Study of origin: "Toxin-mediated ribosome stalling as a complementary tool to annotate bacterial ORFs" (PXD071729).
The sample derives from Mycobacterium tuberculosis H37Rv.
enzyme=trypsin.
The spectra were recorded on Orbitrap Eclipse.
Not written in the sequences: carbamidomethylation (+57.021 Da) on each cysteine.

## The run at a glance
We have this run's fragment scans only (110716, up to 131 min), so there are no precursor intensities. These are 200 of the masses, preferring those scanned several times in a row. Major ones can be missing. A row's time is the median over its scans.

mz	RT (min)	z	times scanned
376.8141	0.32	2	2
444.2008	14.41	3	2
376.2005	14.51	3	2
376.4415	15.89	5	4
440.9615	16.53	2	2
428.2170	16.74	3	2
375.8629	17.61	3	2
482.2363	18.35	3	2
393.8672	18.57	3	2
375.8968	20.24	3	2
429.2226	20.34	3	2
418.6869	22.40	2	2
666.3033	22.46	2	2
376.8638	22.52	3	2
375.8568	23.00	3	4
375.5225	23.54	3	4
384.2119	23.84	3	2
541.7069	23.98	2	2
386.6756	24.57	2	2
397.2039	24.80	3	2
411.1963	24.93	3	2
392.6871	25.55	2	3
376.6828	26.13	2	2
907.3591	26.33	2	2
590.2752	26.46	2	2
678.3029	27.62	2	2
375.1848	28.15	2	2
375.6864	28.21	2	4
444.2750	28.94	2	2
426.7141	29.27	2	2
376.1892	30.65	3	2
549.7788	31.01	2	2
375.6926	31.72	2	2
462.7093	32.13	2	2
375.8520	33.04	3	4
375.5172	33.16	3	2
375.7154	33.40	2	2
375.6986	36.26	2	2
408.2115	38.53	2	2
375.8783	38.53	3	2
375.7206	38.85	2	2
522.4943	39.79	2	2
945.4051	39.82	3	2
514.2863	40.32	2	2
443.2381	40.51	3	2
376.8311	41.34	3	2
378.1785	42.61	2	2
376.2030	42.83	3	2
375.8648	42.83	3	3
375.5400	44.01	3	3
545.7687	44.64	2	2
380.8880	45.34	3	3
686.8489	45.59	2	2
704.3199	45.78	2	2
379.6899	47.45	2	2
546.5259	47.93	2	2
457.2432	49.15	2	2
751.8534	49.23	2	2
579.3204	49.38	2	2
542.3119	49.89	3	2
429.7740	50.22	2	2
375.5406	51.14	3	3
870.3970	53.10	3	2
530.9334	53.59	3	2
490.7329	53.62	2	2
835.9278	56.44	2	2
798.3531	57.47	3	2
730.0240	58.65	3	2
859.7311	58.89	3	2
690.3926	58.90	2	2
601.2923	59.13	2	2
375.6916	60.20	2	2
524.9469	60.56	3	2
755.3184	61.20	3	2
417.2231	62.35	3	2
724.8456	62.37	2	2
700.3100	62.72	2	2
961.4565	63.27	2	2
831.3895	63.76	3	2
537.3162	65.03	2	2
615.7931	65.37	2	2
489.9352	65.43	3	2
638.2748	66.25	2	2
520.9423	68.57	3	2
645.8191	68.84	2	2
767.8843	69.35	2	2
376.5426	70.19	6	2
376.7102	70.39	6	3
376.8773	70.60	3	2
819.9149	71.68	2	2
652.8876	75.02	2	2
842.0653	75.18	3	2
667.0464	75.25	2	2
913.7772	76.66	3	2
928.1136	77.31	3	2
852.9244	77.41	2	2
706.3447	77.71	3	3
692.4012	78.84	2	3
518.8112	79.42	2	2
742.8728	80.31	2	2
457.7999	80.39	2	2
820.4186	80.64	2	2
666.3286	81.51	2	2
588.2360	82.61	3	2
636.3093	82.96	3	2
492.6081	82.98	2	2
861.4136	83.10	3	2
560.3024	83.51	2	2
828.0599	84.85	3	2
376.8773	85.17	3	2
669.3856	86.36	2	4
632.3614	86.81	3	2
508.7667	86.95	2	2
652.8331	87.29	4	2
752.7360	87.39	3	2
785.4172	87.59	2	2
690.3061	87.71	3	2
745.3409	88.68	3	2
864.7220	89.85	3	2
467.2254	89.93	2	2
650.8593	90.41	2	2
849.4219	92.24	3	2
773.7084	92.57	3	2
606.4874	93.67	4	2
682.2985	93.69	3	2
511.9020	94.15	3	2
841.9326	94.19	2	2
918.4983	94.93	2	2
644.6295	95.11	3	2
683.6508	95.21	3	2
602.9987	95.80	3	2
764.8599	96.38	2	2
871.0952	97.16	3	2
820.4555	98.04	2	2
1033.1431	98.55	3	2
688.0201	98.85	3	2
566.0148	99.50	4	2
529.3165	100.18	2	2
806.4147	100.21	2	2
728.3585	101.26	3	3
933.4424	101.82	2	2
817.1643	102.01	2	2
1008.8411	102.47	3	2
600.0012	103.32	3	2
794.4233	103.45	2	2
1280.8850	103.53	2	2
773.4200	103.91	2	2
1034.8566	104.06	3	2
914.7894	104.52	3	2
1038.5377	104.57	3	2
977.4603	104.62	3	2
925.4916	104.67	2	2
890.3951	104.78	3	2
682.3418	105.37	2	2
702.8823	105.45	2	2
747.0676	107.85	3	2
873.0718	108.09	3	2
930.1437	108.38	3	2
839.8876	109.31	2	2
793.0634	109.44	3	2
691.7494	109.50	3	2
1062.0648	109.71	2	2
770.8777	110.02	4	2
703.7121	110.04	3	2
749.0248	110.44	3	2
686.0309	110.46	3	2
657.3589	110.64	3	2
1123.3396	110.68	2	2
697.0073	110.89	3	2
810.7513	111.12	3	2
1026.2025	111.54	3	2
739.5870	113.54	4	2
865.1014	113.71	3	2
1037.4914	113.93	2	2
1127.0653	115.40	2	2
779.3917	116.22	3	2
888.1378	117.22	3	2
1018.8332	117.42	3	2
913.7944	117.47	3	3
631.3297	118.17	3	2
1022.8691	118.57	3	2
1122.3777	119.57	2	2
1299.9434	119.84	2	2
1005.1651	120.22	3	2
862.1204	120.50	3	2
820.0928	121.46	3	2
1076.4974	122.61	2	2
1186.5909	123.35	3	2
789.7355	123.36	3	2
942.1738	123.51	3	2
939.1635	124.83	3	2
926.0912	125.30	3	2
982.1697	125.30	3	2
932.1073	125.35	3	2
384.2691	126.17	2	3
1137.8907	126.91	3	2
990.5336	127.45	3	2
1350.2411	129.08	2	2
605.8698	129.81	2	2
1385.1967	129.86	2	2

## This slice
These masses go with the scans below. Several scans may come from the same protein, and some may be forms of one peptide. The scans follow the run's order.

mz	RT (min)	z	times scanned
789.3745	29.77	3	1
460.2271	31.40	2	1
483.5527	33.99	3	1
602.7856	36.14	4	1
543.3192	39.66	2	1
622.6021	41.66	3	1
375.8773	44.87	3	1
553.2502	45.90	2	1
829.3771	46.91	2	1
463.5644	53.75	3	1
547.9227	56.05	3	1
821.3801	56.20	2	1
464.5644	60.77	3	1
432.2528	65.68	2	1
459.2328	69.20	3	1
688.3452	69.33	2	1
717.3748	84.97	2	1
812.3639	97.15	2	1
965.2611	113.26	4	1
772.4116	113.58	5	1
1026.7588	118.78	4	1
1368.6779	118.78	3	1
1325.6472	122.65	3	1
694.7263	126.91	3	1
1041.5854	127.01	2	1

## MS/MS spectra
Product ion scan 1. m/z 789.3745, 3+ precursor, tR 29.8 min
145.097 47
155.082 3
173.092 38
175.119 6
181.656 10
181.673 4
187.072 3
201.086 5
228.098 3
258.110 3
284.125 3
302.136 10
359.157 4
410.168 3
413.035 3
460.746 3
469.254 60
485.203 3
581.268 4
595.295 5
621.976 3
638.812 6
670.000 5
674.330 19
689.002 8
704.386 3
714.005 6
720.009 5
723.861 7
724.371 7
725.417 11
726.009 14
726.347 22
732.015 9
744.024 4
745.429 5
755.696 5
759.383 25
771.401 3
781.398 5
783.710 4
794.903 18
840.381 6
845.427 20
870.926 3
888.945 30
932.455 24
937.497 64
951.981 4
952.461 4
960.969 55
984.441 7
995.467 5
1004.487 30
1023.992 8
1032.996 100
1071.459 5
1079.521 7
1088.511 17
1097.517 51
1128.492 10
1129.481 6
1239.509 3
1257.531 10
Call: TAEGSGSSTAAVASHDPSHTRPSR
Reliability: secure
Other contenders: n/a
Source protein: Fructose-1,6-bisphosphatase class 2 (glpX, P9WN21)
Fragment ions:
145.097  a2
155.082  b2-H2O
173.092  b2
175.119  y1
187.072  int(EG)
201.086  int(AE)
258.110  int(AEG)
284.125  b3-H2O
302.136  b3
359.157  b4
469.254  y8++
485.203  b6-H2O
595.295  y10++
638.812  y11++
674.330  y12++
689.002  y21+++
723.861  y13++
732.015  y22+++
755.696  y23+++
759.383  y14++
794.903  y15++
845.427  y16++
888.945  y17++
932.455  y18++
937.497  y8
952.461  y19-NH3++
960.969  y19++
1004.487  y20++
1023.992  y21-H2O++
1032.996  y21++
1088.511  y22-H2O++
1097.517  y22++

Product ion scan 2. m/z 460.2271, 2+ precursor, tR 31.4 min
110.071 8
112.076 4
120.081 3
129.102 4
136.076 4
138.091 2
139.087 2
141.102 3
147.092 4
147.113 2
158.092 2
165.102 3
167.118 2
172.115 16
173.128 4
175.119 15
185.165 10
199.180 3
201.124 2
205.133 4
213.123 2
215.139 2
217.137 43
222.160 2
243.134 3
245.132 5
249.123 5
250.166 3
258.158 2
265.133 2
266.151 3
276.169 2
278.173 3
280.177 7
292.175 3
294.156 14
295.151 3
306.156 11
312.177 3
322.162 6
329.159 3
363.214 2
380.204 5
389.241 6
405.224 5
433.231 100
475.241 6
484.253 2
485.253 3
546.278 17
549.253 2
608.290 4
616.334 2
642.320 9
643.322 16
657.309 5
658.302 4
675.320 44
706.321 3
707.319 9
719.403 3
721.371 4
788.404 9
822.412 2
Call: MIEAYHR
Reliability: secure
Other contenders: n/a
Source protein: Fructose-1,6-bisphosphatase class 2 (glpX, P9WN21)
Fragment ions:
110.071  H immonium
136.076  Y immonium
158.092  y1-NH3
175.119  y1
217.137  a2
245.132  b2
265.133  y4-NH3++
295.151  y2-NH3
312.177  y2
329.159  y5-H2O++
475.241  y3
546.278  y4
657.309  y5-H2O
675.320  y5
788.404  y6

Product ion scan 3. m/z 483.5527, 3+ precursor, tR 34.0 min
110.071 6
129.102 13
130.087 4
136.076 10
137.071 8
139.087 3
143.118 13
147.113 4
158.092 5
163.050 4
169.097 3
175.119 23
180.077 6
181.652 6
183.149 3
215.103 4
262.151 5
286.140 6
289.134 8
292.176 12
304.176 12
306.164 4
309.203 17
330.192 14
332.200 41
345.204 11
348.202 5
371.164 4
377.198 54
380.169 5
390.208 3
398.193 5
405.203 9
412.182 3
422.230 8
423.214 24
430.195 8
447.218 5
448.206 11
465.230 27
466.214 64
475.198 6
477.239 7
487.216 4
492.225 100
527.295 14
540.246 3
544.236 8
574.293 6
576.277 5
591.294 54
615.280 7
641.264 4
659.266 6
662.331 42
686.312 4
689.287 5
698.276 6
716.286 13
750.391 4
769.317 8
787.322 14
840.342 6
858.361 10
Call: GDKEGGDGAAVDAMR
Reliability: secure
Other contenders: n/a
Source protein: Fructose-1,6-bisphosphatase class 2 (glpX, P9WN21)
Fragment ions:
158.092  y1-NH3
175.119  y1
215.103  int(VD)
286.140  int(AVD)
289.134  y2-NH3
306.164  y2
377.198  y3
412.182  b4-H2O
430.195  b4
475.198  y4-NH3
487.216  b5
492.225  y4
544.236  b6
591.294  y5
659.266  b7
662.331  y6
698.276  b8-H2O
716.286  b8
769.317  b9-H2O
787.322  b9
858.361  b10

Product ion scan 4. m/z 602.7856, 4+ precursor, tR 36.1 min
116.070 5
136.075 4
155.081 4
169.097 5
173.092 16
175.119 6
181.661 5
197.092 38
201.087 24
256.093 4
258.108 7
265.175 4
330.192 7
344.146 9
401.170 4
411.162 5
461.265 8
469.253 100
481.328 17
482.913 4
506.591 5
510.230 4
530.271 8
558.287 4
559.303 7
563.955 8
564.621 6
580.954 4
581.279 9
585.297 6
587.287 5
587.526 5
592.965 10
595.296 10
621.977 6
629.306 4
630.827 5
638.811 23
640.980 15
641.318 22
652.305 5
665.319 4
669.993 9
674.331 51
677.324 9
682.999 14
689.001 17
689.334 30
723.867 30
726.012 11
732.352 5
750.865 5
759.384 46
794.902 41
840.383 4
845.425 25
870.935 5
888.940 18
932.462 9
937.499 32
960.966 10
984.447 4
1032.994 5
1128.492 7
Against scan 1, the neutral mass is about 42.01 Da heavier. The peaks in common include that scan's y14++, y15++, y16++, y17++, y18++, y19++, y21++ and y21+++. Shifted by that mass: that scan's b3 to 344.146, b4 to 401.170.
Call: [Acetyl]-TAEGSGSSTAAVASHDPSHTRPSR
Reliability: secure
Other contenders: n/a
Source protein: Fructose-1,6-bisphosphatase class 2 (glpX, P9WN21)
Fragment ions:
116.070  a1
155.081  int(TA-H2O)
173.092  int(TA)
175.119  y1
197.092  b2-H2O
201.087  int(AE)
258.108  int(AEG)
344.146  b3
401.170  b4
411.162  int(ASHD)
469.253  y8++
482.913  y13+++
506.591  y14+++
530.271  y15+++
563.955  y16+++
592.965  y17+++
595.296  y10++
621.977  y18+++
638.811  y11++
640.980  y19+++
641.318  y19+++ 13C
665.319  y12-H2O++
669.993  y20+++
674.331  y12++
689.001  y21+++
689.334  y21+++ 13C
723.867  y13++
750.865  y14-NH3++
759.384  y14++
794.902  y15++
845.425  y16++
888.940  y17++
932.462  y18++
937.499  y8
960.966  y19++
1032.994  y21++

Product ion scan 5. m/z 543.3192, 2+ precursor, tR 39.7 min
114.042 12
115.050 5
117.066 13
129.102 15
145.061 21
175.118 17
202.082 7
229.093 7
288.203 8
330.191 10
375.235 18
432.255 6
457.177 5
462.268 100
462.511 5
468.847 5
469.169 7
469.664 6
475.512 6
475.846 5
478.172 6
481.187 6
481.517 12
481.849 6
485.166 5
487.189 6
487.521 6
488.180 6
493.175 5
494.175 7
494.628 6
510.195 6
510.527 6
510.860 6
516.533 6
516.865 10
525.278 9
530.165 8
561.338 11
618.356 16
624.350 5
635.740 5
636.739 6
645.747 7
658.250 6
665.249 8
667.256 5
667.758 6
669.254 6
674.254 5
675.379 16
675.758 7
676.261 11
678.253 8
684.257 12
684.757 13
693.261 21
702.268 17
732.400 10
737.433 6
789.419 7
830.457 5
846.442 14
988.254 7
Call: VRPGDVITTK
Reliability: probable
Other contenders: n/a
Source protein: tRNA-2-methylthio-N(6)-dimethylallyladenosine synthase (miaB, P9WK05)
Fragment ions:
129.102  y1-H2O
525.278  b5
624.350  b6
737.433  b7
830.457  y8

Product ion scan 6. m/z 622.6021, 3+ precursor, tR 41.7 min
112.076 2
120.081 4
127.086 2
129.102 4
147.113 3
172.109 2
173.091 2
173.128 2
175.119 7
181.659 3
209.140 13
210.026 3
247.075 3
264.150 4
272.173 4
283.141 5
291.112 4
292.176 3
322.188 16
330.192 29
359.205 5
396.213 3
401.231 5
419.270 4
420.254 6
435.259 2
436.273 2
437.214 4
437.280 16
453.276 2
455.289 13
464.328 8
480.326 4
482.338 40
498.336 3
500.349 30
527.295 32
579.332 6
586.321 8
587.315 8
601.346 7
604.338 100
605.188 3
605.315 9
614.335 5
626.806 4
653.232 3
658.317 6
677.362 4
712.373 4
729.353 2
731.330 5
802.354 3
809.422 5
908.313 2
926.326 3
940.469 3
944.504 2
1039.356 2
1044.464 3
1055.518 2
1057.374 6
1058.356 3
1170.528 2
Call: MDGTPGHDDMPGQPAPSR
Reliability: secure
Other contenders: n/a
Source protein: Probable O-methyltransferase Rv1220c (Rv1220c, P9WJZ7)
Fragment ions:
175.119  y1
247.075  b2
264.150  y5++
359.205  y3
396.213  y8-H2O++
527.295  y5
712.373  y7
731.330  y14++
809.422  y8
908.313  b9-H2O
926.326  b9
940.469  y9
1039.356  b10-H2O
1057.374  b10
1170.528  y11

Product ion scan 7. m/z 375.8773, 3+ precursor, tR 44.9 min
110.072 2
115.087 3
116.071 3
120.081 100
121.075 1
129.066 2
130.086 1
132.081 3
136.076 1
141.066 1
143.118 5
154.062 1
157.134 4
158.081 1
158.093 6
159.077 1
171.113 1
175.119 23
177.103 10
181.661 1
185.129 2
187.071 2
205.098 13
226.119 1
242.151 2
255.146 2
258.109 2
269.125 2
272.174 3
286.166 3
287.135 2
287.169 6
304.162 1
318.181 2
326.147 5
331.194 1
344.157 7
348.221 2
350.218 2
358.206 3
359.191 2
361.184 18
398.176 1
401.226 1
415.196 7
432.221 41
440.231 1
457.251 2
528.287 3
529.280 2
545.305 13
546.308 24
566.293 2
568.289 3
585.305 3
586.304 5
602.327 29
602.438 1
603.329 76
Call: LVHFTAGQPR
Reliability: secure
Other contenders: n/a
Source protein: tRNA-2-methylthio-N(6)-dimethylallyladenosine synthase (miaB, P9WK05)
Fragment ions:
110.072  H immonium
120.081  F immonium
158.093  y1-NH3
175.119  y1
255.146  y2-NH3
272.174  y2
350.218  b3
457.251  y4
528.287  y5
Looks chimeric with: FGLAGER (2+, m/z 375.20): b2 205.098, y2 304.162, b3 318.181, y3 361.184, y4 432.221, y5 545.305, y6 602.327

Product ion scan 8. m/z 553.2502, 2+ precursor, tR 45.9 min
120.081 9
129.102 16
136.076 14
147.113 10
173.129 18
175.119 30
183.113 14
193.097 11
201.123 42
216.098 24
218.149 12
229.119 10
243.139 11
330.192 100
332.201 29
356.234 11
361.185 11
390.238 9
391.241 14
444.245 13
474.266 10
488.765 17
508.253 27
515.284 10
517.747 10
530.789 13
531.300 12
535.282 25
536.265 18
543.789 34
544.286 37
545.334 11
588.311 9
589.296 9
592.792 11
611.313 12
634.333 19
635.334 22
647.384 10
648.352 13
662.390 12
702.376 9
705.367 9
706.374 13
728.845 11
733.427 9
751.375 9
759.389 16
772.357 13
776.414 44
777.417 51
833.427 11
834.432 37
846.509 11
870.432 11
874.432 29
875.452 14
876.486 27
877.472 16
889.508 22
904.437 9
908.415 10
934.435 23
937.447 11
Call: ACGDIDGLER
Reliability: probable
Other contenders: n/a
Source protein: tRNA-2-methylthio-N(6)-dimethylallyladenosine synthase (miaB, P9WK05)
Fragment ions:
175.119  y1
474.266  y4
589.296  y5
702.376  y6
874.432  y8
Looks chimeric with: TGITTHIGSAGM[Oxidation]APEAK (3+, m/z 553.28): y1 147.113, y2 218.149, y4 444.245, y5 515.284, b6 611.313, y10 934.435

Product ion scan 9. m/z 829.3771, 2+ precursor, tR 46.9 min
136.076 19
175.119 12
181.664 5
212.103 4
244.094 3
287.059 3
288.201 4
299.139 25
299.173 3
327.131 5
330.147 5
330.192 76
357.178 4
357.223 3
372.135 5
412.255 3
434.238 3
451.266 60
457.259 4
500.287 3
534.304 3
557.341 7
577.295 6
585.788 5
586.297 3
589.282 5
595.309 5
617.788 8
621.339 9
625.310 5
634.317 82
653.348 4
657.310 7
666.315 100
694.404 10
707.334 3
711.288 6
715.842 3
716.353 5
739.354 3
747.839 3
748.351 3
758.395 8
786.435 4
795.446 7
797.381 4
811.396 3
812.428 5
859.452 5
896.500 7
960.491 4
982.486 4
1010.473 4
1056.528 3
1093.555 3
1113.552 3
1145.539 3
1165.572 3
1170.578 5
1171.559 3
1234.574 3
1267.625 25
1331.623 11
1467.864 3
Call: YYPGGCTTHSIVM[Oxidation]R
Reliability: secure
Other contenders: n/a
Source protein: Fructose-1,6-bisphosphatase class 2 (glpX, P9WN21)
Fragment ions:
136.076  Y immonium
175.119  y1
212.103  int(PGG)
299.139  a2
327.131  b2
357.223  y3-CH4SO
372.135  int(PGGC)
534.304  y4
557.341  y5-CH4SO
585.788  y11-CH4SO++
589.282  y10++
617.788  y11++
621.339  y5
634.317  y12-CH4SO++
657.310  y12-H2O++
666.315  y12++
694.404  y6-CH4SO
715.842  y13-CH4SO++
747.839  y13++
758.395  y6
795.446  y7-CH4SO
797.381  prec-CH4SO++
859.452  y7
896.500  y8-CH4SO
960.491  y8
1056.528  y9-CH4SO
1113.552  y10-CH4SO
1234.574  y11
1267.625  y12-CH4SO
1331.623  y12

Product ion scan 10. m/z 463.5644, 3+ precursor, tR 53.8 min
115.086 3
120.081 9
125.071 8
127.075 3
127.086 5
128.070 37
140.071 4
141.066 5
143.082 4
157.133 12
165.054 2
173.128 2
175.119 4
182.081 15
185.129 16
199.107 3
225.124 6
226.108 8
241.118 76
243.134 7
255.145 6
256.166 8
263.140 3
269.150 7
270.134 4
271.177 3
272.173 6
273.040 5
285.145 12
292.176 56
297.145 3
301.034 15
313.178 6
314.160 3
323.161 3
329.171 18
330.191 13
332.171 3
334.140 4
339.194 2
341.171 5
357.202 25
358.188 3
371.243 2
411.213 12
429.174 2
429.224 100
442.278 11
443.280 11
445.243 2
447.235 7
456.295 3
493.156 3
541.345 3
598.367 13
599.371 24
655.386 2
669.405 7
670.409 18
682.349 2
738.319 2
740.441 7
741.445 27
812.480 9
Call: CM[Oxidation]GGAIQAQLAPR
Reliability: probable
Other contenders: n/a
Source protein: Fructose-1,6-bisphosphatase class 2 (glpX, P9WN21)
Fragment ions:
175.119  y1
255.145  y2-NH3
272.173  y2
456.295  y4
493.156  b5
655.386  y6
Looks chimeric with: LAAAGVAVPR (2+, m/z 462.79): b2 185.129, b3 256.166, y3 371.243, y4 442.278, y5 541.345, y6 598.367, y7 669.405, y8 740.441

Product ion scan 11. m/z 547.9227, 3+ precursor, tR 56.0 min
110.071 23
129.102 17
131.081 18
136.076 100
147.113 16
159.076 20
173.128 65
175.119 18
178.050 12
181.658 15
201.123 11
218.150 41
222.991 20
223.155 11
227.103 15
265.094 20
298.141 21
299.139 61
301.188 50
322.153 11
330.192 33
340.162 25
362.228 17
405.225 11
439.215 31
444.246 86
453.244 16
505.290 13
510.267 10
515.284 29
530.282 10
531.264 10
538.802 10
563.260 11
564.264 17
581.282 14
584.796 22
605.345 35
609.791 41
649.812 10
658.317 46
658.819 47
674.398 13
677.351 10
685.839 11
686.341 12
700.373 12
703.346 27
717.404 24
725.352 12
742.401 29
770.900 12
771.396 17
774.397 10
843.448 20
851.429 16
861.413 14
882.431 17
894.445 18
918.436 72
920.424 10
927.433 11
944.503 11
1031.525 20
Against scan 9, this peptide measures about 15.99 Da lighter. The peaks in common include scan 9's y1. Moved by the same mass, divided by the ion's charge: scan 9's y5 to 605.345, y6 to 742.401, y7 to 843.448, y8 to 944.503, y10++ to 581.282.
Call: YYPGGCTTHSIVMR
Reliability: secure
Other contenders: n/a
Source protein: Fructose-1,6-bisphosphatase class 2 (glpX, P9WN21)
Fragment ions:
110.071  H immonium
136.076  Y immonium
175.119  y1
299.139  a2
322.153  int(TTH-H2O)
340.162  int(TTH)
405.225  y3
439.215  y12+++
581.282  y10++
605.345  y5
609.791  y11++
649.812  y12-NH3++
658.317  y12++
658.819  y12++ 13C
742.401  y6
843.448  y7
944.503  y8
Looks chimeric with: TGITTHIGSAGMAPEAK (3+, m/z 547.95): y1 147.113, b2 159.076, y2 218.150, y4 444.246, y5 515.284, y7 703.346, y9 861.413, y10 918.436, y11 1031.525

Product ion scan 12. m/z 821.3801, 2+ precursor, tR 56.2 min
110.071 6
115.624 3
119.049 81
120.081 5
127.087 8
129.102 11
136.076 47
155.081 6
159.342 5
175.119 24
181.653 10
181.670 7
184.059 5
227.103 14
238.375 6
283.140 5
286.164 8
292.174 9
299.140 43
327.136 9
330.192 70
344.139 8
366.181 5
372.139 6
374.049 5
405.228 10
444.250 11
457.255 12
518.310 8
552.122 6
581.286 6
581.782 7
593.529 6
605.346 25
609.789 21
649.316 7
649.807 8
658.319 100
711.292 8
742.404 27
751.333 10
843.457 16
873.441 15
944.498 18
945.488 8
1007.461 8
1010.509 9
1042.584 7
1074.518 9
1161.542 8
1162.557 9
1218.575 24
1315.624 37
The same neutral mass as scan 11, at another charge and at about the same time. The peaks in common include scan 11's y3, y5, y6, y7, y8, y10++, y11++ and y12++.
Call: YYPGGCTTHSIVMR
Reliability: secure
Other contenders: n/a
Source protein: Fructose-1,6-bisphosphatase class 2 (glpX, P9WN21)
Fragment ions:
110.071  H immonium
127.087  int(PG-CO)
136.076  Y immonium
155.081  int(PG)
175.119  y1
299.140  a2
327.136  b2
405.228  y3
518.310  y4
581.286  y10++
605.346  y5
609.789  y11++
649.316  y12-H2O++
649.807  y12-NH3++
658.319  y12++
742.404  y6
843.457  y7
944.498  y8
1161.542  y10
1218.575  y11
1315.624  y12

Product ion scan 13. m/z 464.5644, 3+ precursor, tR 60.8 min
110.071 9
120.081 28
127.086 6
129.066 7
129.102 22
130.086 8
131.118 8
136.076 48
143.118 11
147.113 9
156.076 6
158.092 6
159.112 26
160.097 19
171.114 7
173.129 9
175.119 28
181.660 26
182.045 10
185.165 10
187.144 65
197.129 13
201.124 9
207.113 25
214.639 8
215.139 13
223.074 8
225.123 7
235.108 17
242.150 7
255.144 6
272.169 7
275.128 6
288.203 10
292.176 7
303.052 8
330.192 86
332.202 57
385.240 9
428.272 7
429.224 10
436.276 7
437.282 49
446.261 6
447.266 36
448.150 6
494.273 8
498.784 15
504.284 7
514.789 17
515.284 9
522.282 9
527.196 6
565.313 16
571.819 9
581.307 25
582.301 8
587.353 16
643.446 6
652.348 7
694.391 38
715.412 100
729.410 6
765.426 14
Call: DM[Oxidation]TVCILDRPR
Reliability: probable
Other contenders: n/a
Source protein: Fructose-1,6-bisphosphatase class 2 (glpX, P9WN21)
Fragment ions:
158.092  y1-NH3
175.119  y1
214.639  y3++
255.144  y2-NH3
272.169  y2
385.240  y6++
428.272  y3
514.789  y8++
565.313  y9++

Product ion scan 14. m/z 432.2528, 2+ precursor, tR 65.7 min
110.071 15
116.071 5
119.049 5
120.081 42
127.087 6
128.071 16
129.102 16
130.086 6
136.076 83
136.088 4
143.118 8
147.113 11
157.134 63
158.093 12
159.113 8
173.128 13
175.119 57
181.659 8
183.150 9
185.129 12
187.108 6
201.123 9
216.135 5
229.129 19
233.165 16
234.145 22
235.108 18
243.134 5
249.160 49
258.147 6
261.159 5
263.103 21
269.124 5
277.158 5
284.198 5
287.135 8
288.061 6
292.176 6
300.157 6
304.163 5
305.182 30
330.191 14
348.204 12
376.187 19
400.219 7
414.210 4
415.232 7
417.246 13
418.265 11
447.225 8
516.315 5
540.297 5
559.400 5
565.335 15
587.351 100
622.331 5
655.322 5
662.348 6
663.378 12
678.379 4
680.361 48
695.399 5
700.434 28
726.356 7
Call: YLGIIER
Reliability: secure
Other contenders: n/a
Source protein: tRNA-2-methylthio-N(6)-dimethylallyladenosine synthase (miaB, P9WK05)
Fragment ions:
136.076  Y immonium
158.093  y1-NH3
175.119  y1
249.160  a2
277.158  b2
284.198  int(LGI)
287.135  y2-NH3
304.163  y2
400.219  y3-NH3
417.246  y3
587.351  y5
700.434  y6

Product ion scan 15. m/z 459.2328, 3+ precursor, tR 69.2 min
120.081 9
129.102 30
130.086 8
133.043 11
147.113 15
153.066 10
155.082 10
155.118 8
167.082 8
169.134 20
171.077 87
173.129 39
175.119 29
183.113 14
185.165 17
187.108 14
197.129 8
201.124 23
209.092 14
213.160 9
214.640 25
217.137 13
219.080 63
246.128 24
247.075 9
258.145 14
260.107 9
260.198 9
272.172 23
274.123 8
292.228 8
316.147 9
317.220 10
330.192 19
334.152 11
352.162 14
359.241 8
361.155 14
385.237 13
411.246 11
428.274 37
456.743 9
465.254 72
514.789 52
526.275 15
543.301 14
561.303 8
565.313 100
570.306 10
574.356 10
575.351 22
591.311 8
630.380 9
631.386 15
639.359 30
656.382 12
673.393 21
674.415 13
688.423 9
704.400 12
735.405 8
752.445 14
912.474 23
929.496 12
Relative to scan 13, this peptide measures about 15.99 Da lighter. Recurring here: scan 13's y1, y2, y3, y3++, y6++, y8++ and y9++.
Call: DMTVCILDRPR
Reliability: secure
Other contenders: n/a
Source protein: Fructose-1,6-bisphosphatase class 2 (glpX, P9WN21)
Fragment ions:
133.043  C(cam) immonium
173.129  int(TV-CO)
175.119  y1
183.113  int(TV-H2O)
201.124  int(TV)
214.640  y3++
219.080  a2
246.128  int(CI-CO)
247.075  b2
260.107  int(VC)
272.172  y2
274.123  int(CI)
361.155  int(TVC)
385.237  y6++
411.246  y3-NH3
428.274  y3
456.743  y7-NH3++
465.254  y7++
514.789  y8++
526.275  y4-NH3
543.301  y4
565.313  y9++
639.359  y5-NH3
656.382  y5
752.445  y6-NH3
912.474  y7-NH3
929.496  y7

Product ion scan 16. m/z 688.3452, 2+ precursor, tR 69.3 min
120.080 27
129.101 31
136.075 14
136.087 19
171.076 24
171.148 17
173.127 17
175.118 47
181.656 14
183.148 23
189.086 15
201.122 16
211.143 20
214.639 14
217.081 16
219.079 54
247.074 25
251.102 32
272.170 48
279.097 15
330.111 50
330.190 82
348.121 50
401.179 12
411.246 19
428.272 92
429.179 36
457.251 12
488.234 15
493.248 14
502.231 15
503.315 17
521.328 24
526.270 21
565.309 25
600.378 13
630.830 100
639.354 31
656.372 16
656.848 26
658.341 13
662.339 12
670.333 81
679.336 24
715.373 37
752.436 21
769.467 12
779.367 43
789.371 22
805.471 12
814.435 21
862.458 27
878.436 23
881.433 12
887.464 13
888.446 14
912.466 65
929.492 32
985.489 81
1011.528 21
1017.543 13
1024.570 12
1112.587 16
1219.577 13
The same neutral mass as scan 15, in a different charge state and at about the same time. Shared peaks include that scan's b2, y1, y2, y3, y7 and y9++.
Call: DMTVCILDRPR
Reliability: secure
Other contenders: n/a
Source protein: Fructose-1,6-bisphosphatase class 2 (glpX, P9WN21)
Fragment ions:
173.127  int(TV-CO)
175.118  y1
201.122  int(TV)
219.079  a2
247.074  b2
272.170  y2
330.111  b3-H2O
348.121  b3
411.246  y3-NH3
428.272  y3
429.179  b4-H2O
502.231  int(CILD)
526.270  y4-NH3
565.309  y9++
630.830  y10++
639.354  y5-NH3
679.336  prec-H2O++
752.436  y6-NH3
769.467  y6
912.466  y7-NH3
929.492  y7
1112.587  y9-NH3

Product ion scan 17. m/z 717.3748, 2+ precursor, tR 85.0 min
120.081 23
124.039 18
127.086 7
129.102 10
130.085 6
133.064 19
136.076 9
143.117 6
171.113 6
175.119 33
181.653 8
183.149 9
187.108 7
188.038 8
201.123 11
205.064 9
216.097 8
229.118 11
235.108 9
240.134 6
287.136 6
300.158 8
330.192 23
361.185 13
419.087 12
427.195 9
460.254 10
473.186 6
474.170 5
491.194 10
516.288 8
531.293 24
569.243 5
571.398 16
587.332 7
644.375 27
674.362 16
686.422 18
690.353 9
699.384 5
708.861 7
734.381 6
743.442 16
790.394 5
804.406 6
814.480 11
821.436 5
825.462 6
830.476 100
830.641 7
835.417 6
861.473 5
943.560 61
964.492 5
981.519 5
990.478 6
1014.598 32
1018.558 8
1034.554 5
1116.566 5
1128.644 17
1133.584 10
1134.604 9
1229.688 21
Call: GM[Oxidation]TNAISVLAVADR
Reliability: secure
Other contenders: n/a
Source protein: Fructose-1,6-bisphosphatase class 2 (glpX, P9WN21)
Fragment ions:
143.117  int(AV-CO)
171.113  int(AV)
175.119  y1
187.108  int(SV)
201.123  int(IS)
205.064  b2
216.097  int(TN)
287.136  int(TNA)
361.185  y3
427.195  b5-CH4SO
460.254  y4
473.186  b5-H2O
474.170  b5-NH3
491.194  b5
531.293  y5
644.375  y6
708.861  prec-NH3++
743.442  y7
830.476  y8
943.560  y9
1014.598  y10
1128.644  y11
1229.688  y12

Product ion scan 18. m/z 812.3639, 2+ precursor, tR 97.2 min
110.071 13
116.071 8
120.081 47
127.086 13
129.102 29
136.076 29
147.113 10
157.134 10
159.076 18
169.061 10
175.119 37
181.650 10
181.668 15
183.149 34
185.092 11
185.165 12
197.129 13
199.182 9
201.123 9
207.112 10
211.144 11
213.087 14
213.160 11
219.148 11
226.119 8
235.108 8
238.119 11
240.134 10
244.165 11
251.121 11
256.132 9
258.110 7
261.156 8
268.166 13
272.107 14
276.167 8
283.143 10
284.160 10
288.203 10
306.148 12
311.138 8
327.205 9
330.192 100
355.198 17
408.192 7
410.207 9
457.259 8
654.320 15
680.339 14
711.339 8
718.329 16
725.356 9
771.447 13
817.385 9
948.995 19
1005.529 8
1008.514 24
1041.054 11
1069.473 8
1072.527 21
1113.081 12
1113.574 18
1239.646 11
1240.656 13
Call: GTMFDPSAVFYM[Oxidation]NK
Reliability: secure
Other contenders: n/a
Source protein: Fructose-1,6-bisphosphatase class 2 (glpX, P9WN21)
Fragment ions:
120.081  F immonium
129.102  y1-H2O
136.076  Y immonium
147.113  y1
159.076  b2
261.156  y2
272.107  b3-H2O
408.192  y3
718.329  y5
817.385  y6
1008.514  y9-CH4SO
1072.527  y9

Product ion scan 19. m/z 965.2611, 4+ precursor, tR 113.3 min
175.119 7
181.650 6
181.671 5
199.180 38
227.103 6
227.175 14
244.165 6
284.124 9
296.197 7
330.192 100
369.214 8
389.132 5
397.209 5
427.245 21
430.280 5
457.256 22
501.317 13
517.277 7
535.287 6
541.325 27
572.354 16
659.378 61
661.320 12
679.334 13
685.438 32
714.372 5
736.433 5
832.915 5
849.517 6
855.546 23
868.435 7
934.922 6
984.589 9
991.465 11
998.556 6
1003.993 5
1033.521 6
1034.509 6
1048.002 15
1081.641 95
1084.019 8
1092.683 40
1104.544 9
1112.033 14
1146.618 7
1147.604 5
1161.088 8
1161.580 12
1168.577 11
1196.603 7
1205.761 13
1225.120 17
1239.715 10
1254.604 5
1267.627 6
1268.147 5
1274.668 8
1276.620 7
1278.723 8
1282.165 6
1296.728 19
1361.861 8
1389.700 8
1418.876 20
Call: LITDGDVAGAISACRPHSGTDLLAGIGGTPEGIIAAAAIR
Reliability: probable
Other contenders: n/a
Source protein: Fructose-1,6-bisphosphatase class 2 (glpX, P9WN21)
Fragment ions:
175.119  y1
199.180  a2
227.103  int(PE)
227.175  b2
284.124  int(PEG)
389.132  int(TDGD)
397.209  int(PEGI)
430.280  y4
501.317  y5
541.325  y11++
572.354  y6
685.438  y7
714.372  b7
855.546  y9
984.589  y10
1048.002  b21++
1081.641  y11
1104.544  b22++
1161.088  b23++
1161.580  b23++ 13C
1196.603  b24++
1225.120  b25++
1239.715  y13
1278.723  y14-H2O
1296.728  y14

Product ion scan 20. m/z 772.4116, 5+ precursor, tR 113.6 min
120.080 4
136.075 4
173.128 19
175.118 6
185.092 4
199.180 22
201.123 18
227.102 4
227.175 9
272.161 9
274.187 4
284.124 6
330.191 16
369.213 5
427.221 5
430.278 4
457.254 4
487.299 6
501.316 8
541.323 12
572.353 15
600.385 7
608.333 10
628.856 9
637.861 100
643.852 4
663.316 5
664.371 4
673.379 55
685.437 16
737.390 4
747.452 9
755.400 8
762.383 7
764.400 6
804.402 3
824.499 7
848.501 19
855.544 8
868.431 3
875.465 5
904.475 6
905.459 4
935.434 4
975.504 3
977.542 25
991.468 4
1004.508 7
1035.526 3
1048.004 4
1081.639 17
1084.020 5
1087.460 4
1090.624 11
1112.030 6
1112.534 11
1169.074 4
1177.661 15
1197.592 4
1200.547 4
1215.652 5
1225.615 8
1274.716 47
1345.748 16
Same neutral mass as scan 19, in a different charge state and at about the same time. Shared peaks include scan 19's y1, y4, y5, y6, y7, y9, y11 and y11++.
Call: LITDGDVAGAISACRPHSGTDLLAGIGGTPEGIIAAAAIR
Reliability: uncertain
Other contenders: n/a
Source protein: Fructose-1,6-bisphosphatase class 2 (glpX, P9WN21), if the peptide is right
Fragment ions:
175.118  y1
199.180  a2
227.175  b2
430.278  y4
501.316  y5
541.323  y11++
572.353  y6
685.437  y7
855.544  y9
1048.004  b21++
1081.639  y11

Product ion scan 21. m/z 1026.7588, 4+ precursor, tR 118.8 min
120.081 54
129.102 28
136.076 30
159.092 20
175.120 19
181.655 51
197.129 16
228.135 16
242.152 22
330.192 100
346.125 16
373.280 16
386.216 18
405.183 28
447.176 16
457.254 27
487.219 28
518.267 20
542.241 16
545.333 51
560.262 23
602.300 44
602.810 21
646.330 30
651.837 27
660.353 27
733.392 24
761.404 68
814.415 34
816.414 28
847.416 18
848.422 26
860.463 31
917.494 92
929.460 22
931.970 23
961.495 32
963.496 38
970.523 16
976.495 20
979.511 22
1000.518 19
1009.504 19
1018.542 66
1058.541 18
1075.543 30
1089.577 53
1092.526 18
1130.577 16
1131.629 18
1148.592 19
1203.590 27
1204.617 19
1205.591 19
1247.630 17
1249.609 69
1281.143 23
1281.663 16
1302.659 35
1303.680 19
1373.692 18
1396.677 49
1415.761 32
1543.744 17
Call: KALEAGYDLNQVLTTEDLVSGENVFFCATGVTDGDLLK via the M+1 peak
Reliability: favoured
Other contenders: KALEAGYDLNQVLTTEDLVSGEN[Deamidated]VFFCATGVTDGDLLK (outside chance)
Source protein: Fructose-1,6-bisphosphatase class 2 (glpX, P9WN21)
Fragment ions, taking the likeliest candidate:
120.081  F immonium
129.102  y1-H2O
136.076  Y immonium
228.135  int(LN)
346.125  int(TED)
373.280  y3
545.333  y5
602.300  b11++
651.837  b12++
660.353  y6
733.392  b7
761.404  y7
848.422  b8
860.463  y8
917.494  y9
961.495  b9
1000.518  y10-H2O
1018.542  y10
1075.543  b10
1089.577  y11
1203.590  b11
1249.609  y12
1302.659  b12
1396.677  y13
1415.761  b13
1543.744  y14

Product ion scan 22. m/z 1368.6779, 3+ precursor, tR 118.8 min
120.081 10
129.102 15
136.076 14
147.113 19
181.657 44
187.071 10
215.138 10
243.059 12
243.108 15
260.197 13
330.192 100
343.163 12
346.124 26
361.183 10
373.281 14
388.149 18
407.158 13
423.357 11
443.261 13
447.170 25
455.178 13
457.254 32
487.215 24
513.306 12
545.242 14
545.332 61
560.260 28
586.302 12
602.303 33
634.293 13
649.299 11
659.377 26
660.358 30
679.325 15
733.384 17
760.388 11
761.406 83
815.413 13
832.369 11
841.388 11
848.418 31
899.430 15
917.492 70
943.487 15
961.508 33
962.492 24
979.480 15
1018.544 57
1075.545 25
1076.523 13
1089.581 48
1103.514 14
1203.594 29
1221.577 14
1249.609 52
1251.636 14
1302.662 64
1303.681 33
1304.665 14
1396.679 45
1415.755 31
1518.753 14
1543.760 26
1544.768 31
Call: KALEAGYDLNQVLTTEDLVSGENVFFCATGVTDGDLLK via the M+1 peak
Reliability: probable
Other contenders: n/a
Source protein: Fructose-1,6-bisphosphatase class 2 (glpX, P9WN21)
Fragment ions:
120.081  F immonium
129.102  y1-H2O
136.076  Y immonium
147.113  y1
187.071  int(GE)
215.138  int(LT)
243.108  int(NQ)
260.197  y2
343.163  int(DLN)
346.124  int(TED)
373.281  y3
388.149  int(SGEN)
407.158  int(AGYD)
447.170  int(TTED)
455.178  int(FFC)
513.306  b5
545.332  y5
602.303  b11++
660.358  y6
733.384  b7
761.406  y7
848.418  b8
917.492  y9
943.487  b9-H2O
961.508  b9
1018.544  y10
1075.545  b10
1089.581  y11
1203.594  b11
1249.609  y12
1302.662  b12
1396.679  y13
1415.755  b13
1543.760  y14
1544.768  y14 13C

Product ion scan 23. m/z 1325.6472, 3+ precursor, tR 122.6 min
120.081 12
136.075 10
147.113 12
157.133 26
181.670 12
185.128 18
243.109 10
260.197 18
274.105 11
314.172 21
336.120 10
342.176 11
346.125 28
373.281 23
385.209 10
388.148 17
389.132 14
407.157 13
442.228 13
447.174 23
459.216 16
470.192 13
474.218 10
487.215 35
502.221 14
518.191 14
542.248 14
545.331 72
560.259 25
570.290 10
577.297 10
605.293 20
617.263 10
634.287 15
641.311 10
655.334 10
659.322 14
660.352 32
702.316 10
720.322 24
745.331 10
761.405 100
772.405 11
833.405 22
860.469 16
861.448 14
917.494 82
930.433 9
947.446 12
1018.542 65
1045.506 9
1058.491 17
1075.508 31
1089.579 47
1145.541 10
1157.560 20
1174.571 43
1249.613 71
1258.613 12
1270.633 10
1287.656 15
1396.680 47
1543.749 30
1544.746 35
Call: ALEAGYDLNQVLTTEDLVSGENVFFCATGVTDGDLLK
Reliability: secure
Other contenders: n/a
Source protein: Fructose-1,6-bisphosphatase class 2 (glpX, P9WN21)
Fragment ions:
120.081  F immonium
136.075  Y immonium
147.113  y1
157.133  a2
185.128  b2
243.109  int(NQ)
260.197  y2
274.105  int(SGE)
314.172  b3
336.120  int(GYD)
342.176  int(NQV)
346.125  int(TED)
373.281  y3
385.209  b4
388.148  int(SGEN)
389.132  int(TDGD)
407.157  int(AGYD)
442.228  b5
447.174  int(TTED)
545.331  y5
577.297  a6
605.293  b6
660.352  y6
702.316  b7-H2O
720.322  b7
761.405  y7
833.405  b8
860.469  y8
917.494  y9
947.446  b9
1018.542  y10
1058.491  b10-NH3
1075.508  b10
1089.579  y11
1157.560  b11-NH3
1174.571  b11
1249.613  y12
1270.633  b12-NH3
1287.656  b12
1396.680  y13
1543.749  y14
1544.746  y14 13C

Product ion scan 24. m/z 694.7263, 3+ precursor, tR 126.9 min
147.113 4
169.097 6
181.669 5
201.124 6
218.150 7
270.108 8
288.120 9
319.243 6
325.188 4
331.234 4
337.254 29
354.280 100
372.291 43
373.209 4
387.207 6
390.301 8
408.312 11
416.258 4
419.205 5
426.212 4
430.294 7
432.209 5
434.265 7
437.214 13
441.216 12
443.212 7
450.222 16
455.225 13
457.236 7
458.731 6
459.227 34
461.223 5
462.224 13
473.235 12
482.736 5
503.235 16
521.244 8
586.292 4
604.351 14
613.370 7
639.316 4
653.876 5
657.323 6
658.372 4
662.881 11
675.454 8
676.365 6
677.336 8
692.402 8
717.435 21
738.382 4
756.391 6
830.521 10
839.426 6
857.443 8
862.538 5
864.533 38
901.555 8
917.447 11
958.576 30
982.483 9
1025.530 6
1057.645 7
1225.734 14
Call: ATDIGAGAVTPAVGALLCLLAK
Reliability: secure
Other contenders: n/a
Source protein: Probable O-methyltransferase Rv1220c (Rv1220c, P9WJZ7)
Fragment ions:
147.113  y1
201.124  y2-NH3
218.150  y2
270.108  b3-H2O
288.120  b3
325.188  int(PAVG)
331.234  y3
387.207  int(LLC)
604.351  y5
613.370  y12++
639.316  b8-H2O
657.323  b8
717.435  y6
738.382  b9-H2O
756.391  b9
830.521  y7
839.426  b10-H2O
857.443  b10
901.555  y8
958.576  y9
1025.530  b12
1057.645  y10
1225.734  y12

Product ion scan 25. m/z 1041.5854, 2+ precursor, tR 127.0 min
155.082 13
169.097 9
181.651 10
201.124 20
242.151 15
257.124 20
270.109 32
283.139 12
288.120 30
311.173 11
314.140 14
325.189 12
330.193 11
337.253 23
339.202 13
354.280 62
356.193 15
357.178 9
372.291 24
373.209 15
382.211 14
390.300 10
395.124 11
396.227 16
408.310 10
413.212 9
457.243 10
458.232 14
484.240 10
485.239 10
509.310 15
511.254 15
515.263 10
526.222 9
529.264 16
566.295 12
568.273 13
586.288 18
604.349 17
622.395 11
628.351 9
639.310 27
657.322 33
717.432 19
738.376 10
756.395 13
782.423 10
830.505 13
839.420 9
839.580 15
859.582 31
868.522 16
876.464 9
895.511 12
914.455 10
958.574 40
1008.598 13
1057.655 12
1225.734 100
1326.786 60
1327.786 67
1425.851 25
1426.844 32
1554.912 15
The same neutral mass as scan 24, at another charge and at about the same time. Recurring here: that scan's b8, b9, y5, y6, y7, y9, y10 and y12.
Call: ATDIGAGAVTPAVGALLCLLAK
Reliability: secure
Other contenders: n/a
Source protein: Probable O-methyltransferase Rv1220c (Rv1220c, P9WJZ7)
Fragment ions:
155.082  b2-H2O
169.097  int(PA)
201.124  y2-NH3
242.151  int(IGA)
257.124  int(GAGA)
270.109  b3-H2O
288.120  b3
325.189  int(PAVG)
357.178  int(DIGA)
396.227  int(PAVGA)
458.232  b5
509.310  int(PAVGAL)
511.254  b6-H2O
529.264  b6
568.273  b7-H2O
586.288  b7
604.349  y5
639.310  b8-H2O
657.322  b8
717.432  y6
738.376  b9-H2O
756.395  b9
830.505  y7
839.420  b10-H2O
958.574  y9
1057.655  y10
1225.734  y12
1326.786  y13
1327.786  y13 13C
1425.851  y14
1426.844  y14 13C

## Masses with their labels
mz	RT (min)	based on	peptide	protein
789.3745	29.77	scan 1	TAEGSGSSTAAVASHDPSHTRPSR	glpX
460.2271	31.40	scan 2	MIEAYHR	glpX
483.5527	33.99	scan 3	GDKEGGDGAAVDAMR	glpX
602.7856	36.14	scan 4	[Acetyl]-TAEGSGSSTAAVASHDPSHTRPSR	glpX
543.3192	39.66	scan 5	VRPGDVITTK	miaB
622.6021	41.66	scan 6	MDGTPGHDDMPGQPAPSR	Rv1220c
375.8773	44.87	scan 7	LVHFTAGQPR	miaB
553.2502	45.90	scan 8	ACGDIDGLER	miaB
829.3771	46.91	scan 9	YYPGGCTTHSIVM[Oxidation]R	glpX
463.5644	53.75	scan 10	CM[Oxidation]GGAIQAQLAPR	glpX
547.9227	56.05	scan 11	YYPGGCTTHSIVMR	glpX
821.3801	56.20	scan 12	YYPGGCTTHSIVMR	glpX
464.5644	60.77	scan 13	DM[Oxidation]TVCILDRPR	glpX
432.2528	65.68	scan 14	YLGIIER	miaB
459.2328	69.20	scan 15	DMTVCILDRPR	glpX
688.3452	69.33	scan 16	DMTVCILDRPR	glpX
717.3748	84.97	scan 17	GM[Oxidation]TNAISVLAVADR	glpX
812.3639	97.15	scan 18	GTMFDPSAVFYM[Oxidation]NK	glpX
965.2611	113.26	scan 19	LITDGDVAGAISACRPHSGTDLLAGIGGTPEGIIAAAAIR	glpX
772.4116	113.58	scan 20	LITDGDVAGAISACRPHSGTDLLAGIGGTPEGIIAAAAIR (uncertain)	glpX, if the peptide is right
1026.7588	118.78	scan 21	KALEAGYDLNQVLTTEDLVSGENVFFCATGVTDGDLLK via the M+1 peak (uncertain)	glpX
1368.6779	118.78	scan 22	KALEAGYDLNQVLTTEDLVSGENVFFCATGVTDGDLLK via the M+1 peak	glpX
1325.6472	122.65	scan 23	ALEAGYDLNQVLTTEDLVSGENVFFCATGVTDGDLLK	glpX
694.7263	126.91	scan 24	ATDIGAGAVTPAVGALLCLLAK	Rv1220c
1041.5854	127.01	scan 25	ATDIGAGAVTPAVGALLCLLAK	Rv1220c

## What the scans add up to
- Scans 1, 2, 3, 4, 9, 10, 11, 12, 13, 15, 16, 17, 18, 19, 21, 22 and 23: 11 peptides of Fructose-1,6-bisphosphatase class 2 (glpX, P9WN21). These scans cover residues 2-25, 55-69, 124-151, 185-195, 212-264, 271-308, 312-325 and 333-339 of its 362 residues. Scan 20 may belong here too.
- Scans 5, 7, 8 and 14: 4 peptides of tRNA-2-methylthio-N(6)-dimethylallyladenosine synthase (miaB, P9WK05). These scans cover residues 282-291, 344-350 and 470-489 of its 545 residues.
- Scans 6, 24 and 25: 2 peptides of Probable O-methyltransferase Rv1220c (Rv1220c, P9WJZ7). These scans cover residues 1-18 and 43-64 of its 224 residues.